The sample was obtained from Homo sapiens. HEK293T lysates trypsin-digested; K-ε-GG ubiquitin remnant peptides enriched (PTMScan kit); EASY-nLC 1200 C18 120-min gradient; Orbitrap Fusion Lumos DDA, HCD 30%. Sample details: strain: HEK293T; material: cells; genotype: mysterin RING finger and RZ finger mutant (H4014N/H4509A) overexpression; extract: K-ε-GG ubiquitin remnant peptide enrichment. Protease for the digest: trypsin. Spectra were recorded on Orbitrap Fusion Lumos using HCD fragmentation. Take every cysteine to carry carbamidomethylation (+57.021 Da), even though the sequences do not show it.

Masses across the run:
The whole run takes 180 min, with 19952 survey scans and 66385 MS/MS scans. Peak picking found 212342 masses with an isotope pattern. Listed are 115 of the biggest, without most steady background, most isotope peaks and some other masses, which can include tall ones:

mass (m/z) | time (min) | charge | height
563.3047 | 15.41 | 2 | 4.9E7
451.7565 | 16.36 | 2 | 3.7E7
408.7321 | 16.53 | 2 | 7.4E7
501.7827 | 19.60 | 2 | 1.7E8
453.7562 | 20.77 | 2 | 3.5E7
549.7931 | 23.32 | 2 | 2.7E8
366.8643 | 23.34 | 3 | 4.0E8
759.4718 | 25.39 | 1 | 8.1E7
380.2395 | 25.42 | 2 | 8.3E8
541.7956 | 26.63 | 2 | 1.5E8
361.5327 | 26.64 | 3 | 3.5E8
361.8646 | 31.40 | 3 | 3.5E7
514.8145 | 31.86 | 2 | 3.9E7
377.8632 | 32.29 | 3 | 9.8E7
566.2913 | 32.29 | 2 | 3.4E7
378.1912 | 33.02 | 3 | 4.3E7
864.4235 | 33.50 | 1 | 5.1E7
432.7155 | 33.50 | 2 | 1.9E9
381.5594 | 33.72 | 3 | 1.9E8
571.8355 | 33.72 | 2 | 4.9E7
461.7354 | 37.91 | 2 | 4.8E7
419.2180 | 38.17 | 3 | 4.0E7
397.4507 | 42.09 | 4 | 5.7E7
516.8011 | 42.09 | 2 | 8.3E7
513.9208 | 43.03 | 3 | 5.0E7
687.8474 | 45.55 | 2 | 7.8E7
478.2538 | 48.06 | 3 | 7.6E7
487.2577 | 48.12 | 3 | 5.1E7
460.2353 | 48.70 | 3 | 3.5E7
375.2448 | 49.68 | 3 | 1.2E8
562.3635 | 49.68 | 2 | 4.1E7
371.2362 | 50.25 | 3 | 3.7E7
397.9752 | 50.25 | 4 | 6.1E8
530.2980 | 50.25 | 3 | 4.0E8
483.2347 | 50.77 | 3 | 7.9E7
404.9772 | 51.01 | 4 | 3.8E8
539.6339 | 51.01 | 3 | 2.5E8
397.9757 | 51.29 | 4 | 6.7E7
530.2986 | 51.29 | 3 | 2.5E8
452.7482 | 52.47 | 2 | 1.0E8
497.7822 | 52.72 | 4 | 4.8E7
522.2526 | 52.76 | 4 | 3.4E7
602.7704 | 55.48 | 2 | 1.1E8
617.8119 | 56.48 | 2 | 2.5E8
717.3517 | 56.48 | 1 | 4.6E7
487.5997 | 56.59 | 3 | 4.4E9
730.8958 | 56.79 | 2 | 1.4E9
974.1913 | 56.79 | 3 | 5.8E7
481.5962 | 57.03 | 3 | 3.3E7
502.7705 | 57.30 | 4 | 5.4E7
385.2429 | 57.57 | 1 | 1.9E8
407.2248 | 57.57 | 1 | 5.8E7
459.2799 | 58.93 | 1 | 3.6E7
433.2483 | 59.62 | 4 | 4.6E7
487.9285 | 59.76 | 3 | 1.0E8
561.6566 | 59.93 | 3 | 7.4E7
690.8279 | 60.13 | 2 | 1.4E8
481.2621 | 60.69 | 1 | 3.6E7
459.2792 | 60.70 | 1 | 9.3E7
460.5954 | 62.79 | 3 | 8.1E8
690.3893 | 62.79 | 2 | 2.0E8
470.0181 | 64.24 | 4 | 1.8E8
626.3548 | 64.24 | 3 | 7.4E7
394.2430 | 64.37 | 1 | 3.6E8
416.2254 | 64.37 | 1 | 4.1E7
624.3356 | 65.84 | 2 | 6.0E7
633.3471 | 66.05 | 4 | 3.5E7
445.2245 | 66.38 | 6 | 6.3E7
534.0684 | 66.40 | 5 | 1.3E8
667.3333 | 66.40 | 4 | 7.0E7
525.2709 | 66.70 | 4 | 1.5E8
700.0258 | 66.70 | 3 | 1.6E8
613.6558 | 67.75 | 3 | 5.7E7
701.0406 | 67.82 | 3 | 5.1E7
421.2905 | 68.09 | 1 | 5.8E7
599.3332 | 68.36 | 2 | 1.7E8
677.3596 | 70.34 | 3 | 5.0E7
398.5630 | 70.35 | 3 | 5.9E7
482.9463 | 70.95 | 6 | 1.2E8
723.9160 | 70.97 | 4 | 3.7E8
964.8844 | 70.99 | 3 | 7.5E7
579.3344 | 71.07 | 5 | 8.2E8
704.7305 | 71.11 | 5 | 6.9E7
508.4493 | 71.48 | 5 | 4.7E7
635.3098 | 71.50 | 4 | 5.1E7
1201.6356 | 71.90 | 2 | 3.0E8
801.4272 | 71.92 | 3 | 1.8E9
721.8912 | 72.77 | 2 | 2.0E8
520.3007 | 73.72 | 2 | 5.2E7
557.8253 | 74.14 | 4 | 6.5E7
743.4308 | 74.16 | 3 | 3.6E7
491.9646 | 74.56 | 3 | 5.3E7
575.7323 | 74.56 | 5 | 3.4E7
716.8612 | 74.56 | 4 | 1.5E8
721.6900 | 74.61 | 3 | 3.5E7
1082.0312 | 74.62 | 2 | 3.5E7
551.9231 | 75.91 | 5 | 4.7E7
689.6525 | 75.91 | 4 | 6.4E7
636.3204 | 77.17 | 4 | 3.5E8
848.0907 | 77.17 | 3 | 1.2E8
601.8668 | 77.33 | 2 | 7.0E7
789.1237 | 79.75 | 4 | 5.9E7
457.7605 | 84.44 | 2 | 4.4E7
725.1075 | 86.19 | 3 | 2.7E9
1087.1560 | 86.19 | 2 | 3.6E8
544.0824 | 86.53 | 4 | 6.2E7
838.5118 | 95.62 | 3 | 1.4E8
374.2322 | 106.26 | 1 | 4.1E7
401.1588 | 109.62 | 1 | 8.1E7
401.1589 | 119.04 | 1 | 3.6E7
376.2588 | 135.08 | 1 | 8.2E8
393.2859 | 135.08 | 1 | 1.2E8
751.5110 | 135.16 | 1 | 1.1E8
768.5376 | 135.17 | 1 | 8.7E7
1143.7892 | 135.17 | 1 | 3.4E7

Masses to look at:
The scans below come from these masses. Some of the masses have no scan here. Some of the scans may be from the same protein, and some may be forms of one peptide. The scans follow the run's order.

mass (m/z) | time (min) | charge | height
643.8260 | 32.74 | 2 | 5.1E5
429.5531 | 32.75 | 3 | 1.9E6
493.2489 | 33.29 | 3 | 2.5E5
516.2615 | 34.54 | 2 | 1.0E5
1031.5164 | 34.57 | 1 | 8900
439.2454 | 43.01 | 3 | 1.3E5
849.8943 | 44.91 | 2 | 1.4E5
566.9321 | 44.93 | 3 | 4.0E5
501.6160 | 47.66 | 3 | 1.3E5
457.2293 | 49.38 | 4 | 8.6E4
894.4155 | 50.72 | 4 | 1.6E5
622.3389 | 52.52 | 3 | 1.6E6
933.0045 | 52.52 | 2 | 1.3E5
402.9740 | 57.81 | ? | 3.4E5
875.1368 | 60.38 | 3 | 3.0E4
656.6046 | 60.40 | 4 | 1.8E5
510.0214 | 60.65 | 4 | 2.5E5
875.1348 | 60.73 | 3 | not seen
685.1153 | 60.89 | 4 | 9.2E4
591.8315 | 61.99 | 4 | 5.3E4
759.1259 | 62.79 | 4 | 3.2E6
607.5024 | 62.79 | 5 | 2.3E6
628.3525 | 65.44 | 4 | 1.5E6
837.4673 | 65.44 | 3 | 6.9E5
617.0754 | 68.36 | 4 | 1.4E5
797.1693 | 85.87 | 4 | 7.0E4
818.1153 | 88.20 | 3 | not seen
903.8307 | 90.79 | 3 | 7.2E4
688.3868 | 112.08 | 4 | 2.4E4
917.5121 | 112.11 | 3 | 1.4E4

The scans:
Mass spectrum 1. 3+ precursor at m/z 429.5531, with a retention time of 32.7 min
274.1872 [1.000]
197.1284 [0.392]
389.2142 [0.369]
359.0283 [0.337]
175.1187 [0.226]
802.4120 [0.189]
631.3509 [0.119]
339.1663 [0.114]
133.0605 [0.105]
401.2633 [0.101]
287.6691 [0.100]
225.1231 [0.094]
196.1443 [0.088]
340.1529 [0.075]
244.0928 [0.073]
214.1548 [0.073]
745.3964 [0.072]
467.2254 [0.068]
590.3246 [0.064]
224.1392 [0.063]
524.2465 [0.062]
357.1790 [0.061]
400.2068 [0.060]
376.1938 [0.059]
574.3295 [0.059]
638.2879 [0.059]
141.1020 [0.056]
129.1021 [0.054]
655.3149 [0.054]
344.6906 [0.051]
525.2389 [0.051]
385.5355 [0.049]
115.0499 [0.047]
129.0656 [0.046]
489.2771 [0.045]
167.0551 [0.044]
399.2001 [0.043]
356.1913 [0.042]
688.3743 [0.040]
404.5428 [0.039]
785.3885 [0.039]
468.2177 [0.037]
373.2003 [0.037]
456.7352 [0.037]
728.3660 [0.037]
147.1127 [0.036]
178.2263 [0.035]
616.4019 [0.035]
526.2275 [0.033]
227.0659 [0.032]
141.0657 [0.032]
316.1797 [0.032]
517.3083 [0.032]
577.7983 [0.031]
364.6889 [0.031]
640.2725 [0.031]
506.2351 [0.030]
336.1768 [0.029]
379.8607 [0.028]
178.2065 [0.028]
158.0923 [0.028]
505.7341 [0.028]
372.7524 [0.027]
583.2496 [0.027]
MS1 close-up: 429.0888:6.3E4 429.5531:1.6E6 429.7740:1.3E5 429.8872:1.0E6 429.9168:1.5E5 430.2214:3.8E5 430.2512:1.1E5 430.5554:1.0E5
Candidate peptides:
* QLDQGNK(gg)DVR [99%]
Ions assigned: 175.1187 [y1 +R], 274.1872 [y2 +V], 389.2142 [y3 +D], 631.3509 [y4 +K(gg)], 316.1797 [y4^2+], 745.3964 [y5 +N], 373.2003 [y5^2+], 802.4120 [y6 +G], 357.1790 [b3 +QLD], 158.0923 [y1-17], 728.3660 [y5-17], 364.6889 [y5-17^2+], 785.3885 [y6-17], 456.7352 [y7-18^2+], 224.1392 [b2-18], 225.1231 [b2-17], 339.1663 [b3-18], 340.1529 [b3-17], 467.2254 [b4-18], 524.2465 [b5-18], 638.2879 [b6-18], 214.1548 [a2], 244.0928 [internal DQ]

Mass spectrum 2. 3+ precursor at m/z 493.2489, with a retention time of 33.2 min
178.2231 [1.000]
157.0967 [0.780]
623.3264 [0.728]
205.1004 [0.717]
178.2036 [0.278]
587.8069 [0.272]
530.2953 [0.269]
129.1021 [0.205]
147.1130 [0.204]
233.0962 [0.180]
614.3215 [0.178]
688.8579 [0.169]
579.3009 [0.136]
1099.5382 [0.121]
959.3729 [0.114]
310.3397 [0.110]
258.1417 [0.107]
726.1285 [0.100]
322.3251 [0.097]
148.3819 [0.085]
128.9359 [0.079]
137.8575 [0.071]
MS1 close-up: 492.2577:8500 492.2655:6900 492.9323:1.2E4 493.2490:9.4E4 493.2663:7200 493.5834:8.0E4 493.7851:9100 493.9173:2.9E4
Candidate peptides:
* TMADGNEK(gg)KLEK [45%]
* TMADGNEKK(gg)LEK [45%]
Ions assigned for the leading candidate: 147.1130 [y1 +K], 530.2953 [y8^2+], 587.8069 [y9^2+ +D], 623.3264 [y10^2+ +A], 233.0962 [b2 +TM], 129.1021 [y1-18], 579.3009 [y9-17^2+], 614.3215 [y10-18^2+], 205.1004 [a2]

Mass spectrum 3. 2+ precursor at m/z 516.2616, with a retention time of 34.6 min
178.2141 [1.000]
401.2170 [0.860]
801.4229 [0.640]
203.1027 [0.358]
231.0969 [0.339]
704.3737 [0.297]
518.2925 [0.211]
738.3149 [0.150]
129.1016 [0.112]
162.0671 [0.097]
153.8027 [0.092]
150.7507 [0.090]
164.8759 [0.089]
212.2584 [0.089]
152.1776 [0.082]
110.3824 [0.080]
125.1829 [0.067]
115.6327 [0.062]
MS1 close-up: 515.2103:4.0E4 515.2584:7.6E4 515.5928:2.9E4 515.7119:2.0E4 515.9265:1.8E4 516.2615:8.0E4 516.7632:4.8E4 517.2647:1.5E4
Candidate peptides:
* TEPWK(gg)EK [85%]
* TEPWKEK(gg) [15%]
Ions assigned for the leading candidate: 518.2925 [y3 +K(gg)EK], 704.3737 [y4 +W], 801.4229 [y5 +P], 401.2170 [y5^2+], 231.0969 [b2 +TE], 129.1016 [y1-18], 203.1027 [a2]

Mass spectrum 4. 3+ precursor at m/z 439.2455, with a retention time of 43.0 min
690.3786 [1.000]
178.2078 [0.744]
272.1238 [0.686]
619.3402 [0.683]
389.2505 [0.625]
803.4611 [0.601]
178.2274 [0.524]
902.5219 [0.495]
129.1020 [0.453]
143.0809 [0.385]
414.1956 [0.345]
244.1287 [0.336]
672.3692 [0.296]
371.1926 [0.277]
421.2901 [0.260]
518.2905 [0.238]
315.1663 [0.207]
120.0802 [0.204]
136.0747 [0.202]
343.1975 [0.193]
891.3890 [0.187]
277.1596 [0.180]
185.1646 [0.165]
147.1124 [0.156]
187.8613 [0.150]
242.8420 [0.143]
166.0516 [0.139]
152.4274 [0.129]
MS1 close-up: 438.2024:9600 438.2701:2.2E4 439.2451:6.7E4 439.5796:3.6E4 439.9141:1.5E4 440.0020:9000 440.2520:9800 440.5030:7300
Candidate peptides:
* LNADVLK(gg)TAEK [85%]
* something else [15%]
Ions assigned: 147.1124 [y1 +K], 690.3786 [y5], 803.4611 [y6 +L], 902.5219 [y7 +V], 414.1956 [b4], 129.1020 [y1-18], 672.3692 [y5-18]

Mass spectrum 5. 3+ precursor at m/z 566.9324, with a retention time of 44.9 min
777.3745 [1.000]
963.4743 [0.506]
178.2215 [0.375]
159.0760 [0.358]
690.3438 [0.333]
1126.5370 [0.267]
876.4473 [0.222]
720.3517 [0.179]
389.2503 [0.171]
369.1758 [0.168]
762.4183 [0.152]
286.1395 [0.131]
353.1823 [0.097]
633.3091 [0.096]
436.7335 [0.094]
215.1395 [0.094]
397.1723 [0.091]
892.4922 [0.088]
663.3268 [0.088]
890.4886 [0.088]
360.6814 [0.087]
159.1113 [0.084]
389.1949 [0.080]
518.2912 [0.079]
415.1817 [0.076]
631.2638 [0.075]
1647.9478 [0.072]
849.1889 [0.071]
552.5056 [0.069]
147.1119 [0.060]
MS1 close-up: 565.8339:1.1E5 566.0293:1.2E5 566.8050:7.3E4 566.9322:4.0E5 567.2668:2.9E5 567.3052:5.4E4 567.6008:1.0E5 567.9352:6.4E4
Candidate peptides:
* SAEN(deam)GIYSVSGDEK(gg)K [90%]
Ions assigned: 147.1119 [y1 +K], 389.2503 [y2 +K(gg)], 518.2912 [y3 +E], 633.3091 [y4 +D], 690.3438 [y5 +G], 777.3745 [y6 +S], 389.1949 [y6^2+], 876.4473 [y7 +V], 963.4743 [y8 +S], 1126.5370 [y9 +Y], 159.0760 [b2 +SA], 286.1395 [internal N(deam)GI], 415.1817 [internal EN(deam)GI]

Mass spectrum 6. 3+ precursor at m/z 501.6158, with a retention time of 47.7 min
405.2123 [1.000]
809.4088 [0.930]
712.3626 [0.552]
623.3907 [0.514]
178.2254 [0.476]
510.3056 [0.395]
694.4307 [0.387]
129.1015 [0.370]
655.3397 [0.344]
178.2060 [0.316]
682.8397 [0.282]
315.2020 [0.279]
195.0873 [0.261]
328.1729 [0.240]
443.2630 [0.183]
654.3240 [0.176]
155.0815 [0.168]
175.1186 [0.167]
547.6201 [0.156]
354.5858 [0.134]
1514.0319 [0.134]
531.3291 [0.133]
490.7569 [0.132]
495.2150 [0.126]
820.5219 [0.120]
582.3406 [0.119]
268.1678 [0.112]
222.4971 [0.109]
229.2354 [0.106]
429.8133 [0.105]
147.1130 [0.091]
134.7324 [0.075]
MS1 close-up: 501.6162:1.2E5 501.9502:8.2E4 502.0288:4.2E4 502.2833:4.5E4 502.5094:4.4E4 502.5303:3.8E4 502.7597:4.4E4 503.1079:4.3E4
Candidate peptides:
* K(gg)GPLIAPGPDGAPAK [99%]
Ions assigned: 147.1130 [y1 +K], 315.2020 [y3 +PA], 443.2630 [y5 +GA], 655.3397 [y7 +PD], 328.1729 [y7^2+], 712.3626 [y8 +G], 809.4088 [y9 +P], 405.2123 [y9^2+], 510.3056 [b4], 623.3907 [b5 +I], 694.4307 [b6 +A], 129.1015 [y1-18], 155.0815 [internal GP], 268.1678 [internal GPL]

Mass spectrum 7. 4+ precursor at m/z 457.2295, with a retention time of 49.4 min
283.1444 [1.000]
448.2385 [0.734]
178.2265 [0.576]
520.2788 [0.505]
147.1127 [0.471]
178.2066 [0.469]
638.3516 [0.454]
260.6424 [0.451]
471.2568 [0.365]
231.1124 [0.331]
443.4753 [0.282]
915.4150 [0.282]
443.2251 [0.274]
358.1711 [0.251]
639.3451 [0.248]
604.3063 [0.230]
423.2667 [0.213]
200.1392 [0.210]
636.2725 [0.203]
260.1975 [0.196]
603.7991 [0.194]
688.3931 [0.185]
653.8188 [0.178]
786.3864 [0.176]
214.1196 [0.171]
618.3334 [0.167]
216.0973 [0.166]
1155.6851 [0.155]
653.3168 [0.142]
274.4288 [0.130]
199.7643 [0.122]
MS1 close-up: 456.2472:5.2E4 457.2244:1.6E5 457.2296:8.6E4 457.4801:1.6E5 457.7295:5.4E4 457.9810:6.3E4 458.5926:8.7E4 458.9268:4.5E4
Candidate peptides:
* MK(gg)FVYKEEHPFEK [90%]
* MKFVYK(gg)EEHPFEK [10%]
Ions assigned for the leading candidate: 147.1127 [y1 +K], 520.2788 [y4 +PFE], 260.6424 [y4^2+], 786.3864 [y6 +EH], 915.4150 [y7 +E], 603.7991 [y9^2+ +YK], 653.3168 [y10^2+ +V], 653.8188 [b9^2+], 604.3063 [y9^2+ 13C]

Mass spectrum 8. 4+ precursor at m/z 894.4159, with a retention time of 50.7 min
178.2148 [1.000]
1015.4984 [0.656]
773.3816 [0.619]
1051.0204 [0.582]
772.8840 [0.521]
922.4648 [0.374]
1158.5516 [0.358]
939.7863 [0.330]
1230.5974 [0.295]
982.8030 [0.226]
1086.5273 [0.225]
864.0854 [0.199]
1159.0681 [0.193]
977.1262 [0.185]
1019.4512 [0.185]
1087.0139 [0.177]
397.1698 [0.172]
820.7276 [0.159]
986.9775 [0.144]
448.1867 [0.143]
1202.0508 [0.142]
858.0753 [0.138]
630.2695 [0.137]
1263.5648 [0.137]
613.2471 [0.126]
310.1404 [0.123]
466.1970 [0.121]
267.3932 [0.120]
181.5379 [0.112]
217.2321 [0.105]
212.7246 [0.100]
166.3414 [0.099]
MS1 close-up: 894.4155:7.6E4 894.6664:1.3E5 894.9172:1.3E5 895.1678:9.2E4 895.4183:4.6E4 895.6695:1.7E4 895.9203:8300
Candidate peptides:
* EPTSSEQGGLEGSGSAAGEGK(gg)PALSEEERQEQTK [90%]
Ions assigned: 1263.5648 [y10], 772.8840 [y13^2+ +PAL], 922.4648 [y15^2+ +GK(gg)], 986.9775 [y16^2+ +E], 1015.4984 [y17^2+ +G], 1051.0204 [y18^2+ +A], 1086.5273 [y19^2+ +A], 1158.5516 [y21^2+ +GS], 1202.0508 [y22^2+ +S], 1230.5974 [y23^2+ +G], 820.7276 [y23^3+], 310.1404 [b3-18], 397.1698 [b4-18], 613.2471 [b6-18], 773.3816 [y13^2+ 13C]

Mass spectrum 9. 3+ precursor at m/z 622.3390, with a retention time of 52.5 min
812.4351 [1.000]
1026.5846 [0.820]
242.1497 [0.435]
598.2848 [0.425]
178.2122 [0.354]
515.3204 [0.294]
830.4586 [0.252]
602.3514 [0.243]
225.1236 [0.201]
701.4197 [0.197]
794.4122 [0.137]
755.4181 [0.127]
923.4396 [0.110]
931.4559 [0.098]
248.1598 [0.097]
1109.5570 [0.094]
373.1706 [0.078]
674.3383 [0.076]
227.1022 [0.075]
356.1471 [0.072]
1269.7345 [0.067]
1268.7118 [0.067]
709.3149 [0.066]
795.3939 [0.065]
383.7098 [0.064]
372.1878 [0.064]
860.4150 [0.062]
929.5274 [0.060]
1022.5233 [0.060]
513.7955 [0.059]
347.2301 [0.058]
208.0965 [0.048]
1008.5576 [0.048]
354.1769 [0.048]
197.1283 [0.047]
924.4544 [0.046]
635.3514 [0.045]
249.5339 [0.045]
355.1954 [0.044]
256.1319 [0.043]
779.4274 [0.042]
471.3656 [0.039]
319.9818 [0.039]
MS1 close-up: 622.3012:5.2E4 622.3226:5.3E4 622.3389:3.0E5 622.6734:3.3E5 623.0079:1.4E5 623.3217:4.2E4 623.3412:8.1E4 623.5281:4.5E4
Candidate peptides:
* IQPEEK(gg)PVEVSPAVTK [99%]
Ions assigned: 248.1598 [y2 +TK], 347.2301 [y3 +V], 515.3204 [y5 +PA], 602.3514 [y6 +S], 701.4197 [y7 +V], 830.4586 [y8 +E], 929.5274 [y9 +V], 1026.5846 [y10 +P], 513.7955 [y10^2+], 1268.7118 [y11 +K(gg)], 812.4351 [y14^2+ +PEE], 242.1497 [b2 +IQ], 225.1236 [b2-17], 197.1283 [internal PV], 227.1022 [internal PE], 354.1769 [internal EK(gg)-18], 355.1954 [internal VSPA], 356.1471 [internal PEE], 372.1878 [internal EK(gg)], 598.2848 [internal PEEK(gg)]

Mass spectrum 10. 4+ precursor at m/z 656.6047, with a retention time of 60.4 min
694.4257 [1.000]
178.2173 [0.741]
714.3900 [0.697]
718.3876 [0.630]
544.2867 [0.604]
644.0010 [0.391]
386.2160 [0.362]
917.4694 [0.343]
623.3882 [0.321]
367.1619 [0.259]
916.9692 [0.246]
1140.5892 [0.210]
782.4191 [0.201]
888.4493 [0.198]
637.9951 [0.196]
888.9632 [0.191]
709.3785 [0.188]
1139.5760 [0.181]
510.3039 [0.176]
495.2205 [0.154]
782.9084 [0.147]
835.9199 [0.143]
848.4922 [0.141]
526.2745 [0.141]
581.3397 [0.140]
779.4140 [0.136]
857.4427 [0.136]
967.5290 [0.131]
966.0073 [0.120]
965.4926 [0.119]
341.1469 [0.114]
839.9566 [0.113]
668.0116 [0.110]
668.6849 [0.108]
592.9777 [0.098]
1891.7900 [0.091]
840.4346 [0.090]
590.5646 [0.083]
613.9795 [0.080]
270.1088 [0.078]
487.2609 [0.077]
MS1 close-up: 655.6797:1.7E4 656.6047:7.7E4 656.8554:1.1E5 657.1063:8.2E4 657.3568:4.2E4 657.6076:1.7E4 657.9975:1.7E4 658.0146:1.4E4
Compared with scan 6, this peptide measures about 1120.56 Da heavier. Shared peaks include scan 6's b4, b5 and b6. Moved by the same mass, divided by the ion's charge: that scan's y7^2+ to 888.4493 (y20^2+ here), y9^2+ to 965.4926 (y22^2+ here).
Candidate peptides:
* K(gg)GPLIAPGPDGAPAKGDGPVGLGTPGGR [99%]
Ions assigned: 386.2160 [y4], 487.2609 [y5 +T], 544.2867 [y6 +G], 714.3900 [y8 +GL], 967.5290 [y11 +GPV], 1139.5760 [y13 +GD], 718.3876 [y16^2+ +PAK], 782.4191 [y18^2+ +GA], 888.4493 [y20^2+ +PD], 916.9692 [y21^2+ +G], 965.4926 [y22^2+ +P], 644.0010 [y22^3+], 510.3039 [b4], 623.3882 [b5 +I], 694.4257 [b6 +A], 848.4922 [b8 +PG], 857.4427 [b18^2+], 526.2745 [y6-18], 709.3785 [y16-18^2+], 270.1088 [internal GPD], 341.1469 [internal PDGA], 367.1619 [internal PGPD], 495.2205 [internal PGPDGA], 917.4694 [y21^2+ 13C], 1140.5892 [y13 13C]

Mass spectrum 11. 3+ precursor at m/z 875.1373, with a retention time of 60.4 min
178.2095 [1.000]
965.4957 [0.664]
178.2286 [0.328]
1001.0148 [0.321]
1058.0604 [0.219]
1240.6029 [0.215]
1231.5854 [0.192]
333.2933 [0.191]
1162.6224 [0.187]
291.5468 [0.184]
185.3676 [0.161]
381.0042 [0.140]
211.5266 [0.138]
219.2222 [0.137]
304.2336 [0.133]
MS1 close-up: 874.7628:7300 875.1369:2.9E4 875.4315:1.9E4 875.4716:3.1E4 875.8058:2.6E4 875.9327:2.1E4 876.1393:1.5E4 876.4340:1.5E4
Candidate peptides:
* K(gg)GPLIAPGPDGAPAKGDGPVGLGTPGGR [60%]
* something else [40%]
Ions assigned: 965.4957 [y22^2+], 1001.0148 [y23^2+ +A], 1162.6224 [y26^2+ +PLI]

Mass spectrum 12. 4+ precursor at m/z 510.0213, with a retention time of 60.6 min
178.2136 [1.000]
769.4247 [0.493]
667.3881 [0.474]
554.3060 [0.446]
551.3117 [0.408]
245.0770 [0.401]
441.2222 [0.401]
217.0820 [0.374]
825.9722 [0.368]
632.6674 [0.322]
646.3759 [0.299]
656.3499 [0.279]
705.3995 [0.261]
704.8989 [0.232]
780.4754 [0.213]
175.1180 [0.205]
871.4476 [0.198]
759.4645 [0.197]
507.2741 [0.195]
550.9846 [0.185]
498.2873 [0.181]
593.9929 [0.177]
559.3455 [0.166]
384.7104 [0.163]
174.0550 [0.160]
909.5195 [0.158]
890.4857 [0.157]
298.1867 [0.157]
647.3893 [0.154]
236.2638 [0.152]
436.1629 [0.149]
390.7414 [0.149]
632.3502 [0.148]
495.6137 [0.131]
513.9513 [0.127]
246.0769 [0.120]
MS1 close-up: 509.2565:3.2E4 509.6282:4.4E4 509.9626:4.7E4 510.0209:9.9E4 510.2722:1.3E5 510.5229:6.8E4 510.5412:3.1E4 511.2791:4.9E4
Candidate peptides:
* AADEIEK(gg)EKELLIHER [75%]
* AADEIEKEK(gg)ELLIHER [25%]
Ions assigned for the leading candidate: 175.1180 [y1 +R], 441.2222 [y3 +HE], 554.3060 [y4 +I], 667.3881 [y5 +L], 780.4754 [y6 +L], 390.7414 [y6^2+], 909.5195 [y7 +E], 704.8989 [y10^2+ +K(gg)EK], 769.4247 [y11^2+ +E], 825.9722 [y12^2+ +I], 550.9846 [y12^3+], 890.4857 [y13^2+ +E], 593.9929 [y13^3+], 705.3995 [y10^2+ 13C]

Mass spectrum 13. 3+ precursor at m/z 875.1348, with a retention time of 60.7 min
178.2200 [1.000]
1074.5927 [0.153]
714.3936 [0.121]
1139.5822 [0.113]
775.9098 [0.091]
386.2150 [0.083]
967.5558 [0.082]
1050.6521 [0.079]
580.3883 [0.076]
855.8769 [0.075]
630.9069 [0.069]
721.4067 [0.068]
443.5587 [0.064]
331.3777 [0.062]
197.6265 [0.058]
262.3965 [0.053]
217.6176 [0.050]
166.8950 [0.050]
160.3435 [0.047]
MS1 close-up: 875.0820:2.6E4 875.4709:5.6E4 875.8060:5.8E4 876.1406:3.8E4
The same neutral mass as scan 10, at another charge and at about the same time. A modification may sit on another residue here, which would move the fragments between the two sites. The peaks in common include scan 10's y4, y8 and y13.
Candidate peptides:
* KGPLIAPGPDGAPAK(gg)GDGPVGLGTPGGR [60%]
* something else [40%]
Ions assigned: 386.2150 [y4], 714.3936 [y8], 1139.5822 [y13], 580.3883 [b6], 1074.5927 [b12]

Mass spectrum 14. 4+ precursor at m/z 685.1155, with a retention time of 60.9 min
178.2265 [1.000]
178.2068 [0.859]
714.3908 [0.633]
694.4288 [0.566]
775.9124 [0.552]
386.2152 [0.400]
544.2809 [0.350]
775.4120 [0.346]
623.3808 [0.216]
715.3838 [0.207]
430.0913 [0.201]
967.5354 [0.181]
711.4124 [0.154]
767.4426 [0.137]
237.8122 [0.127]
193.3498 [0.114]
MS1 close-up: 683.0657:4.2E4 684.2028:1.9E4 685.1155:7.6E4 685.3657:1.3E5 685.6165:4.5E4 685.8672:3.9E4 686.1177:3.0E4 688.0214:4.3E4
Candidate peptides:
* K(gg)GPLIAPGPDGAPAK(gg)GDGPVGLGTPGGR [35%]
* something else [65%]
Ions assigned: 386.2152 [y4], 544.2809 [y6 +GT], 714.3908 [y8 +GL], 967.5354 [y11 +GPV], 775.4120 [y16^2+], 623.3808 [b5], 694.4288 [b6 +A], 775.9124 [y16^2+ 13C]

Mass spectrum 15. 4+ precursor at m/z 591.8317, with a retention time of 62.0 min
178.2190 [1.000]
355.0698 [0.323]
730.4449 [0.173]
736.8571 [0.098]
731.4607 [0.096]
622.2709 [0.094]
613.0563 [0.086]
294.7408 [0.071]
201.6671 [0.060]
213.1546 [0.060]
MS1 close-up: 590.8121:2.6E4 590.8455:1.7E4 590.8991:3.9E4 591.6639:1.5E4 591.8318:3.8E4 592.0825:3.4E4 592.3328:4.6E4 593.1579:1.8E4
Candidate peptides:
* K(gg)NEYSIPKHINPVAASLIQK [40%]
* KNEYSIPK(gg)HINPVAASLIQK [20%]
* something else [40%]
Ions assigned for the leading candidate: 730.4449 [y7]

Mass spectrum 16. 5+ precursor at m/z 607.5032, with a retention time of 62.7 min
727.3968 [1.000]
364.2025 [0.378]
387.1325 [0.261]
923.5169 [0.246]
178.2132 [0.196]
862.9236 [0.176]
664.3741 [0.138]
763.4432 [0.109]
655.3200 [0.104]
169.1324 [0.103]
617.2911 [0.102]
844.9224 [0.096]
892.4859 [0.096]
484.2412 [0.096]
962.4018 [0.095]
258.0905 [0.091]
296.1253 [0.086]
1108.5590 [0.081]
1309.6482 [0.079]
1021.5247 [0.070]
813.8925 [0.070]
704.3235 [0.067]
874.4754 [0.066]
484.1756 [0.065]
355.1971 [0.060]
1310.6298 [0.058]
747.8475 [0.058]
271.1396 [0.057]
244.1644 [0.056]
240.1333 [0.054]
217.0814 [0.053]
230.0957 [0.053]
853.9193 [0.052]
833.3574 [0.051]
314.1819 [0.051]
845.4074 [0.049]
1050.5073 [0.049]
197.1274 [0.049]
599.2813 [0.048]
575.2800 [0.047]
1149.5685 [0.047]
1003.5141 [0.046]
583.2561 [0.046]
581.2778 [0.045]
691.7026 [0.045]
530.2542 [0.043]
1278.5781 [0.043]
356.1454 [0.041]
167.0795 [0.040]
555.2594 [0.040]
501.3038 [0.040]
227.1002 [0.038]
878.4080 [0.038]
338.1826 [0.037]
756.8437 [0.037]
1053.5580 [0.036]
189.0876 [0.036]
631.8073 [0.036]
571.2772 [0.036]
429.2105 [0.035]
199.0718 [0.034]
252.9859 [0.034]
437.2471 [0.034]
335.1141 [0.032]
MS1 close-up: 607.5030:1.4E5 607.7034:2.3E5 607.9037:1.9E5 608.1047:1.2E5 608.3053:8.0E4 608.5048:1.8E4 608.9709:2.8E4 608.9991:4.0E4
Candidate peptides:
* AK(gg)DTSSEEVNLSHIVPCEPVPEEKPK [99%]
Ions assigned: 244.1644 [y2 +PK], 501.3038 [y4 +EK], 727.3968 [y6 +PE], 364.2025 [y6^2+], 923.5169 [y8 +PV], 1309.6482 [y11 +PCE], 655.3200 [y11^2+], 314.1819 [b2 +AK(gg)], 429.2105 [b3 +D], 530.2542 [b4 +T], 617.2911 [b5 +S], 704.3235 [b6 +S], 833.3574 [b7 +E], 962.4018 [b8 +E], 756.8437 [b13^2+], 862.9236 [b15^2+ +IV], 355.1971 [y6-18^2+], 599.2813 [b5-18], 747.8475 [b13-18^2+], 853.9193 [b15-18^2+], 169.1324 [internal VP-28], 189.0876 [internal TS], 197.1274 [internal VP], 199.0718 [internal DT-18], 217.0814 [internal DT], 227.1002 [internal EP], 230.0957 [internal PC-28], 258.0905 [internal PC], 338.1826 [internal LSH], 356.1454 [internal PEE], 387.1325 [internal PCE], 437.2471 [internal SHIV], 484.2412 [internal PEEK], 583.2561 [internal PCEPV]

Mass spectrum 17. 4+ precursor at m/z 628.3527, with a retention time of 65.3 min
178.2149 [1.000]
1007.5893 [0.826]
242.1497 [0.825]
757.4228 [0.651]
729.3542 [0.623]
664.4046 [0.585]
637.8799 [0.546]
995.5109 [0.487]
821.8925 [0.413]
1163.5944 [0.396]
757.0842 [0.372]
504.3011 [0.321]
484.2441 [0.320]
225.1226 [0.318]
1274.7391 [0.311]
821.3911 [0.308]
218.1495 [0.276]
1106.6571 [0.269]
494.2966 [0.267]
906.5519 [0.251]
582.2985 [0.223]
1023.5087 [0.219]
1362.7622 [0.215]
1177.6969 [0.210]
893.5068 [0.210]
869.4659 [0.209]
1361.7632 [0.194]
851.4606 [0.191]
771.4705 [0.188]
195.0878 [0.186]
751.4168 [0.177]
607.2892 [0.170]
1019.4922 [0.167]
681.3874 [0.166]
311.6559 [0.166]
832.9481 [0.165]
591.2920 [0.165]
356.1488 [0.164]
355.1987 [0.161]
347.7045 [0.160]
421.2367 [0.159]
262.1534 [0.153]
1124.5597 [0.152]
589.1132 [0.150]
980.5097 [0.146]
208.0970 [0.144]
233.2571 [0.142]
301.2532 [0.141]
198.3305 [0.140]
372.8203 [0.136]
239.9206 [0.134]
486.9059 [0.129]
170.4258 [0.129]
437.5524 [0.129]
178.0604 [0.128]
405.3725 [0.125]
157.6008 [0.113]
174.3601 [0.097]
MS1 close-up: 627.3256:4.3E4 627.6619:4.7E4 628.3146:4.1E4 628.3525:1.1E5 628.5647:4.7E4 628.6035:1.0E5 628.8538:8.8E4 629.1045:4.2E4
Candidate peptides:
* IQPEEKPVEVSPAVTK(gg)GLYIAK [99%]
Ions assigned: 218.1495 [y2 +AK], 494.2966 [y4 +YI], 664.4046 [y6 +GL], 906.5519 [y7 +K(gg)], 1007.5893 [y8 +T], 504.3011 [y8^2+], 1106.6571 [y9 +V], 1177.6969 [y10 +A], 1274.7391 [y11 +P], 637.8799 [y11^2+], 1361.7632 [y12 +S], 681.3874 [y12^2+], 893.5068 [y16^2+], 757.0842 [y20^3+], 242.1497 [b2 +IQ], 225.1226 [b2-17], 355.1987 [internal EKP], 757.4228 [y20^3+ 13C], 1362.7622 [y12 13C]

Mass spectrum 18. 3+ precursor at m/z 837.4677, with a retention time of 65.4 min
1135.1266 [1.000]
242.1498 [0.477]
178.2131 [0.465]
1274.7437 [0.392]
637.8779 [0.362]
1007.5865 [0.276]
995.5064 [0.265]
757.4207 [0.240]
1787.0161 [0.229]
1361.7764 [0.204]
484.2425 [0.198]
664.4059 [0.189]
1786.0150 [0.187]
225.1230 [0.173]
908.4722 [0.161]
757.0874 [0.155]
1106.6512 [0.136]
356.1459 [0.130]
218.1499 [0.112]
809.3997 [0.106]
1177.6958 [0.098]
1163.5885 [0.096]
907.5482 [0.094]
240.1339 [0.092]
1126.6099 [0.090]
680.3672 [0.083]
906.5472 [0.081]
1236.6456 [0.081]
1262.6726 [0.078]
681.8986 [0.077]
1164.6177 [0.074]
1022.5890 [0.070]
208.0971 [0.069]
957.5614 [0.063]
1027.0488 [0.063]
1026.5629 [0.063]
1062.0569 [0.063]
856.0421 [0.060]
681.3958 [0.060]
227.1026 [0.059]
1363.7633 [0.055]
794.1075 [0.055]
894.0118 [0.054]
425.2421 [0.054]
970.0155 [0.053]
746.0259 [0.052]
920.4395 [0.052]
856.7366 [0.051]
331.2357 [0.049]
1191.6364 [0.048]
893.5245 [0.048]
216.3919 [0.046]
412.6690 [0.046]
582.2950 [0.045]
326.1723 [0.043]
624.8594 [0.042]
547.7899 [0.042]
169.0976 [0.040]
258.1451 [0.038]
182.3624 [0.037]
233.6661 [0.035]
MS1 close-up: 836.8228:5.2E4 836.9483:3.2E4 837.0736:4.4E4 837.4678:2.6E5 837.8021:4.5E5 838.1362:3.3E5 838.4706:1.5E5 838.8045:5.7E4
Same neutral mass as scan 17, in a different charge state and at about the same time. Shared peaks include that scan's y9, y10, y11, y11^2+, y12, y12^2+, y16^2+ and y20^3+.
Candidate peptides:
* IQPEEKPVEVSPAVTK(gg)GLYIAK [99%]
Ions assigned: 218.1499 [y2 +AK], 331.2357 [y3 +I], 664.4059 [y6 +GLY], 906.5472 [y7 +K(gg)], 1007.5865 [y8 +T], 1106.6512 [y9 +V], 1177.6958 [y10 +A], 1274.7437 [y11 +P], 637.8779 [y11^2+], 1361.7764 [y12 +S], 681.3958 [y12^2+], 1786.0150 [y16], 893.5245 [y16^2+], 957.5614 [y17^2+ +K], 1135.1266 [y20^2+ +PEE], 757.0874 [y20^3+], 242.1498 [b2 +IQ], 1236.6456 [b11], 1126.6099 [y20-17^2+], 225.1230 [b2-17], 169.0976 [internal PA], 227.1026 [internal PE], 240.1339 [internal EK-18], 258.1451 [internal EK], 326.1723 [internal PVE], 356.1459 [internal PEE], 425.2421 [internal PVEV], 484.2425 [internal PEEK], 680.3672 [internal PEEKPV], 681.8986 [y12^2+ 13C], 757.4207 [y20^3+ 13C], 1787.0161 [y16 13C]

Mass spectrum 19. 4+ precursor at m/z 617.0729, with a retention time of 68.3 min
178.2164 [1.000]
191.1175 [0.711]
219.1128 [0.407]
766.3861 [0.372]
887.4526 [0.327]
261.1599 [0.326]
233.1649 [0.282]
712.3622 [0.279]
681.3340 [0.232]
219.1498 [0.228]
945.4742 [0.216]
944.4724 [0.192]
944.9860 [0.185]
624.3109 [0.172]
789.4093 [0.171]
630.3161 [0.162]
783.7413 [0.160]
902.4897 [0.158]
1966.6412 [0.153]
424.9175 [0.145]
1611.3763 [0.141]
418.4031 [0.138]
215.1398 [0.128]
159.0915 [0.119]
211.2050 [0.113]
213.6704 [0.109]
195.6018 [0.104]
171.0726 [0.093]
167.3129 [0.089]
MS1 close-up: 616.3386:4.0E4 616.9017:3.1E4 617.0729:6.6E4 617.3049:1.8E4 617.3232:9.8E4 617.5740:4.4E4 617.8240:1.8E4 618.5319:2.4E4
Candidate peptides:
* AFLFVNK(gg)GLNTDELGQKEEAK [90%]
Ions assigned: 789.4093 [y7], 902.4897 [y8 +L], 624.3109 [y11^2+ +TDE], 681.3340 [y12^2+ +N], 766.3861 [y14^2+ +GL], 887.4526 [y15^2+ +K(gg)], 944.4724 [y16^2+ +N], 219.1128 [b2 +AF], 191.1175 [a2]

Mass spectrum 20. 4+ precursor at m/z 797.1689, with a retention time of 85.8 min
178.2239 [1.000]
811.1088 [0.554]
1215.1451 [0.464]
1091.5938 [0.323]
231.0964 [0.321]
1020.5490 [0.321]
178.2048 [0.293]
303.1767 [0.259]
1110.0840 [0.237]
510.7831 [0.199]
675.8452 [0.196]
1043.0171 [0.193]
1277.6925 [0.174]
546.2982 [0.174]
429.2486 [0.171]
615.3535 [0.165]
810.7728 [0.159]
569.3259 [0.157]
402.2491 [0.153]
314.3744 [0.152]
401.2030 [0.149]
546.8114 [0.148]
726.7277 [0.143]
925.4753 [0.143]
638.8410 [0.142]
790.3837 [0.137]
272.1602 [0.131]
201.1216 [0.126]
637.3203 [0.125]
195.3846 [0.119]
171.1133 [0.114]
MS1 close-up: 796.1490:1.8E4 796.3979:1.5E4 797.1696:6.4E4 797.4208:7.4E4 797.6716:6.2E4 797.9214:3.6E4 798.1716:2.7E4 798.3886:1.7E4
Candidate peptides:
* AVTELNEPLSNEDRNLLSVAYK(gg)NVVGAR [90%]
Ions assigned: 303.1767 [y3 +GAR], 402.2491 [y4 +V], 615.3535 [y6 +NV], 429.2486 [y7^2+ +K(gg)], 1020.5490 [y8 +Y], 510.7831 [y8^2+], 1091.5938 [y9 +A], 546.2982 [y9^2+], 1277.6925 [y11 +SV], 1110.0840 [y19^2+], 1215.1451 [y21^2+ +PL], 171.1133 [b2 +AV], 272.1602 [b3 +T], 401.2030 [b4 +E], 201.1216 [internal VT], 231.0964 [internal TE]

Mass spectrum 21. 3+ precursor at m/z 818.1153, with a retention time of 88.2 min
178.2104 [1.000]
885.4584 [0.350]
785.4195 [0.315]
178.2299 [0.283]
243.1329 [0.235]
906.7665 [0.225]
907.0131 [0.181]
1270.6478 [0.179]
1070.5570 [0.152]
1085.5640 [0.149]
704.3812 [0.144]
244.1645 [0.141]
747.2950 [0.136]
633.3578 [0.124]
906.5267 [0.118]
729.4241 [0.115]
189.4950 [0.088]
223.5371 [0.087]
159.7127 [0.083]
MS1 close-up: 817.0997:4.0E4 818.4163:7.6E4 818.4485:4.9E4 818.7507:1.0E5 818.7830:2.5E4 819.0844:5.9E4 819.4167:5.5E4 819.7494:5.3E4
Candidate peptides:
* LEILEK(gg)GLATSLQNDLQEVPK [60%]
* something else [40%]
Ions assigned: 244.1645 [y2 +PK], 1070.5570 [y9], 1270.6478 [y11 +SL], 243.1329 [b2 +LE]

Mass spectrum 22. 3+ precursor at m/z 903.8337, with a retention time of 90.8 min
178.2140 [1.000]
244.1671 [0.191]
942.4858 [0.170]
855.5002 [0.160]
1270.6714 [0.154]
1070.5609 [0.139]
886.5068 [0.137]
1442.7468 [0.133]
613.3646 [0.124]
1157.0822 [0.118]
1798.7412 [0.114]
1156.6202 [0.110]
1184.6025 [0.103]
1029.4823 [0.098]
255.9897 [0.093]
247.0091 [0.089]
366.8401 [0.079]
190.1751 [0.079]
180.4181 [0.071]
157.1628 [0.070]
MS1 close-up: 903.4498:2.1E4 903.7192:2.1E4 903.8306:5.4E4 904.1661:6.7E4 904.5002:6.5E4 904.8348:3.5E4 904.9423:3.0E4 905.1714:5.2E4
Candidate peptides:
* TRLEILEK(gg)GLATSLQNDLQEVPK [90%]
Ions assigned: 244.1671 [y2 +PK], 942.4858 [y8], 1070.5609 [y9 +Q], 1270.6714 [y11 +SL], 1442.7468 [y13 +AT], 613.3646 [b5], 855.5002 [b7 +LE]

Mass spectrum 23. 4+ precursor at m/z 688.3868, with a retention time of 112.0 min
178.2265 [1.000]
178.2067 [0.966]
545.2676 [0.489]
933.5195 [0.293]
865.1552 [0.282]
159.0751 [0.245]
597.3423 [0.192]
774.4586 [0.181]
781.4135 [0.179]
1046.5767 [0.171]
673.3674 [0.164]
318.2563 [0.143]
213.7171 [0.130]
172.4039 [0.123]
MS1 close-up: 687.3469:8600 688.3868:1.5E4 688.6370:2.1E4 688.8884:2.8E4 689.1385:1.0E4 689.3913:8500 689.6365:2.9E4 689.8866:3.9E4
Candidate peptides:
* SAANLEYLKNVLLQFIFLKPGSER [90%]
Ions assigned: 545.2676 [y5], 673.3674 [y6 +K], 933.5195 [y8 +FL], 597.3423 [y10^2+ +FI], 774.4586 [y13^2+ +LLQ], 159.0751 [b2 +SA]

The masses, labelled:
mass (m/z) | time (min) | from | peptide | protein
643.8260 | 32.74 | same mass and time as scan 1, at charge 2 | QLDQGNK(gg)DVR | SPART
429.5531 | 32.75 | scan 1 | QLDQGNK(gg)DVR | SPART
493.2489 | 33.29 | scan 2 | TMADGNEK(gg)KLEK (site uncertain) | YWHAH
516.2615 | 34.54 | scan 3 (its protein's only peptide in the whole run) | TEPWK(gg)EK (site uncertain) | ASXL3 (rests on one peptide)
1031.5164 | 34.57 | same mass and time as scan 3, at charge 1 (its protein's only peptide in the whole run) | TEPWK(gg)EK (site uncertain) | ASXL3 (rests on one peptide)
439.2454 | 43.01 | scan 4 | LNADVLK(gg)TAEK | GAPVD1
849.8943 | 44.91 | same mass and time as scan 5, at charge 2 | SAEN(deam)GIYSVSGDEK(gg)K | SLC6A8
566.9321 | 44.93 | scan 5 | SAEN(deam)GIYSVSGDEK(gg)K | SLC6A8
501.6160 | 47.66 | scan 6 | K(gg)GPLIAPGPDGAPAK | SLC6A8
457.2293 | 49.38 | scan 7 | MK(gg)FVYKEEHPFEK (site uncertain) | GABARAP
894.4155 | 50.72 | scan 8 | EPTSSEQGGLEGSGSAAGEGK(gg)PALSEEERQEQTK | UBXN1
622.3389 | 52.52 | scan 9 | IQPEEK(gg)PVEVSPAVTK | SPART
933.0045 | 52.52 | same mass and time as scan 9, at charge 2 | IQPEEK(gg)PVEVSPAVTK | SPART
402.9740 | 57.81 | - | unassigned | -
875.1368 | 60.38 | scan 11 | K(gg)GPLIAPGPDGAPAKGDGPVGLGTPGGR (uncertain) | SLC6A8, if the peptide is right
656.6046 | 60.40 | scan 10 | K(gg)GPLIAPGPDGAPAKGDGPVGLGTPGGR | SLC6A8
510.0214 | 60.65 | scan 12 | AADEIEK(gg)EKELLIHER (site uncertain) | OTULIN
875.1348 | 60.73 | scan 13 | KGPLIAPGPDGAPAK(gg)GDGPVGLGTPGGR (uncertain) | SLC6A8, if the peptide is right
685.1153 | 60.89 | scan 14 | K(gg)GPLIAPGPDGAPAK(gg)GDGPVGLGTPGGR (only a guess) | SLC6A8, if the peptide is right
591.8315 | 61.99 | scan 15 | K(gg)NEYSIPKHINPVAASLIQK (only a guess) | PLK1, if the peptide is right
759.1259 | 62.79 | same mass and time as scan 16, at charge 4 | AK(gg)DTSSEEVNLSHIVPCEPVPEEKPK | SPART
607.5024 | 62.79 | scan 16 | AK(gg)DTSSEEVNLSHIVPCEPVPEEKPK | SPART
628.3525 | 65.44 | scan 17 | IQPEEKPVEVSPAVTK(gg)GLYIAK | SPART
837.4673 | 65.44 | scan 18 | IQPEEKPVEVSPAVTK(gg)GLYIAK | SPART
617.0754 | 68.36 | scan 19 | AFLFVNK(gg)GLNTDELGQKEEAK | SPART
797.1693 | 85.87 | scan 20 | AVTELNEPLSNEDRNLLSVAYK(gg)NVVGAR | YWHAH
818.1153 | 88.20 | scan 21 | LEILEK(gg)GLATSLQNDLQEVPK (uncertain) | SPART, if the peptide is right
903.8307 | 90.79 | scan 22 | TRLEILEK(gg)GLATSLQNDLQEVPK | SPART
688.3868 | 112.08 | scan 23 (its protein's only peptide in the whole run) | SAANLEYLKNVLLQFIFLKPGSER | RGPD8 (or a close relative) (rests on one peptide)
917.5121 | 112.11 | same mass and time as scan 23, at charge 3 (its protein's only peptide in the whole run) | SAANLEYLKNVLLQFIFLKPGSER | RGPD8 (or a close relative) (rests on one peptide)

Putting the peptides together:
- Scans 1, 9, 16, 17, 18, 19 and 22: 6 peptides of Spartin (SPART, Q8N0X7). These scans cover residues 23-43, 90-112, 371-380, 389-414 and 460-481 of its 666 residues. Scan 21 may belong here too.
- Scans 2 and 20: 2 peptides of 14-3-3 protein eta (YWHAH, Q04917). These scans cover residues 29-56 and 70-81 of its 246 residues.
- Scans 5, 6 and 10: 3 peptides of Sodium- and chloride-dependent creatine transporter 1 (SLC6A8, P48029). These scans cover residues 5-46 of its 635 residues. Scans 11, 13 and 14 may belong here too.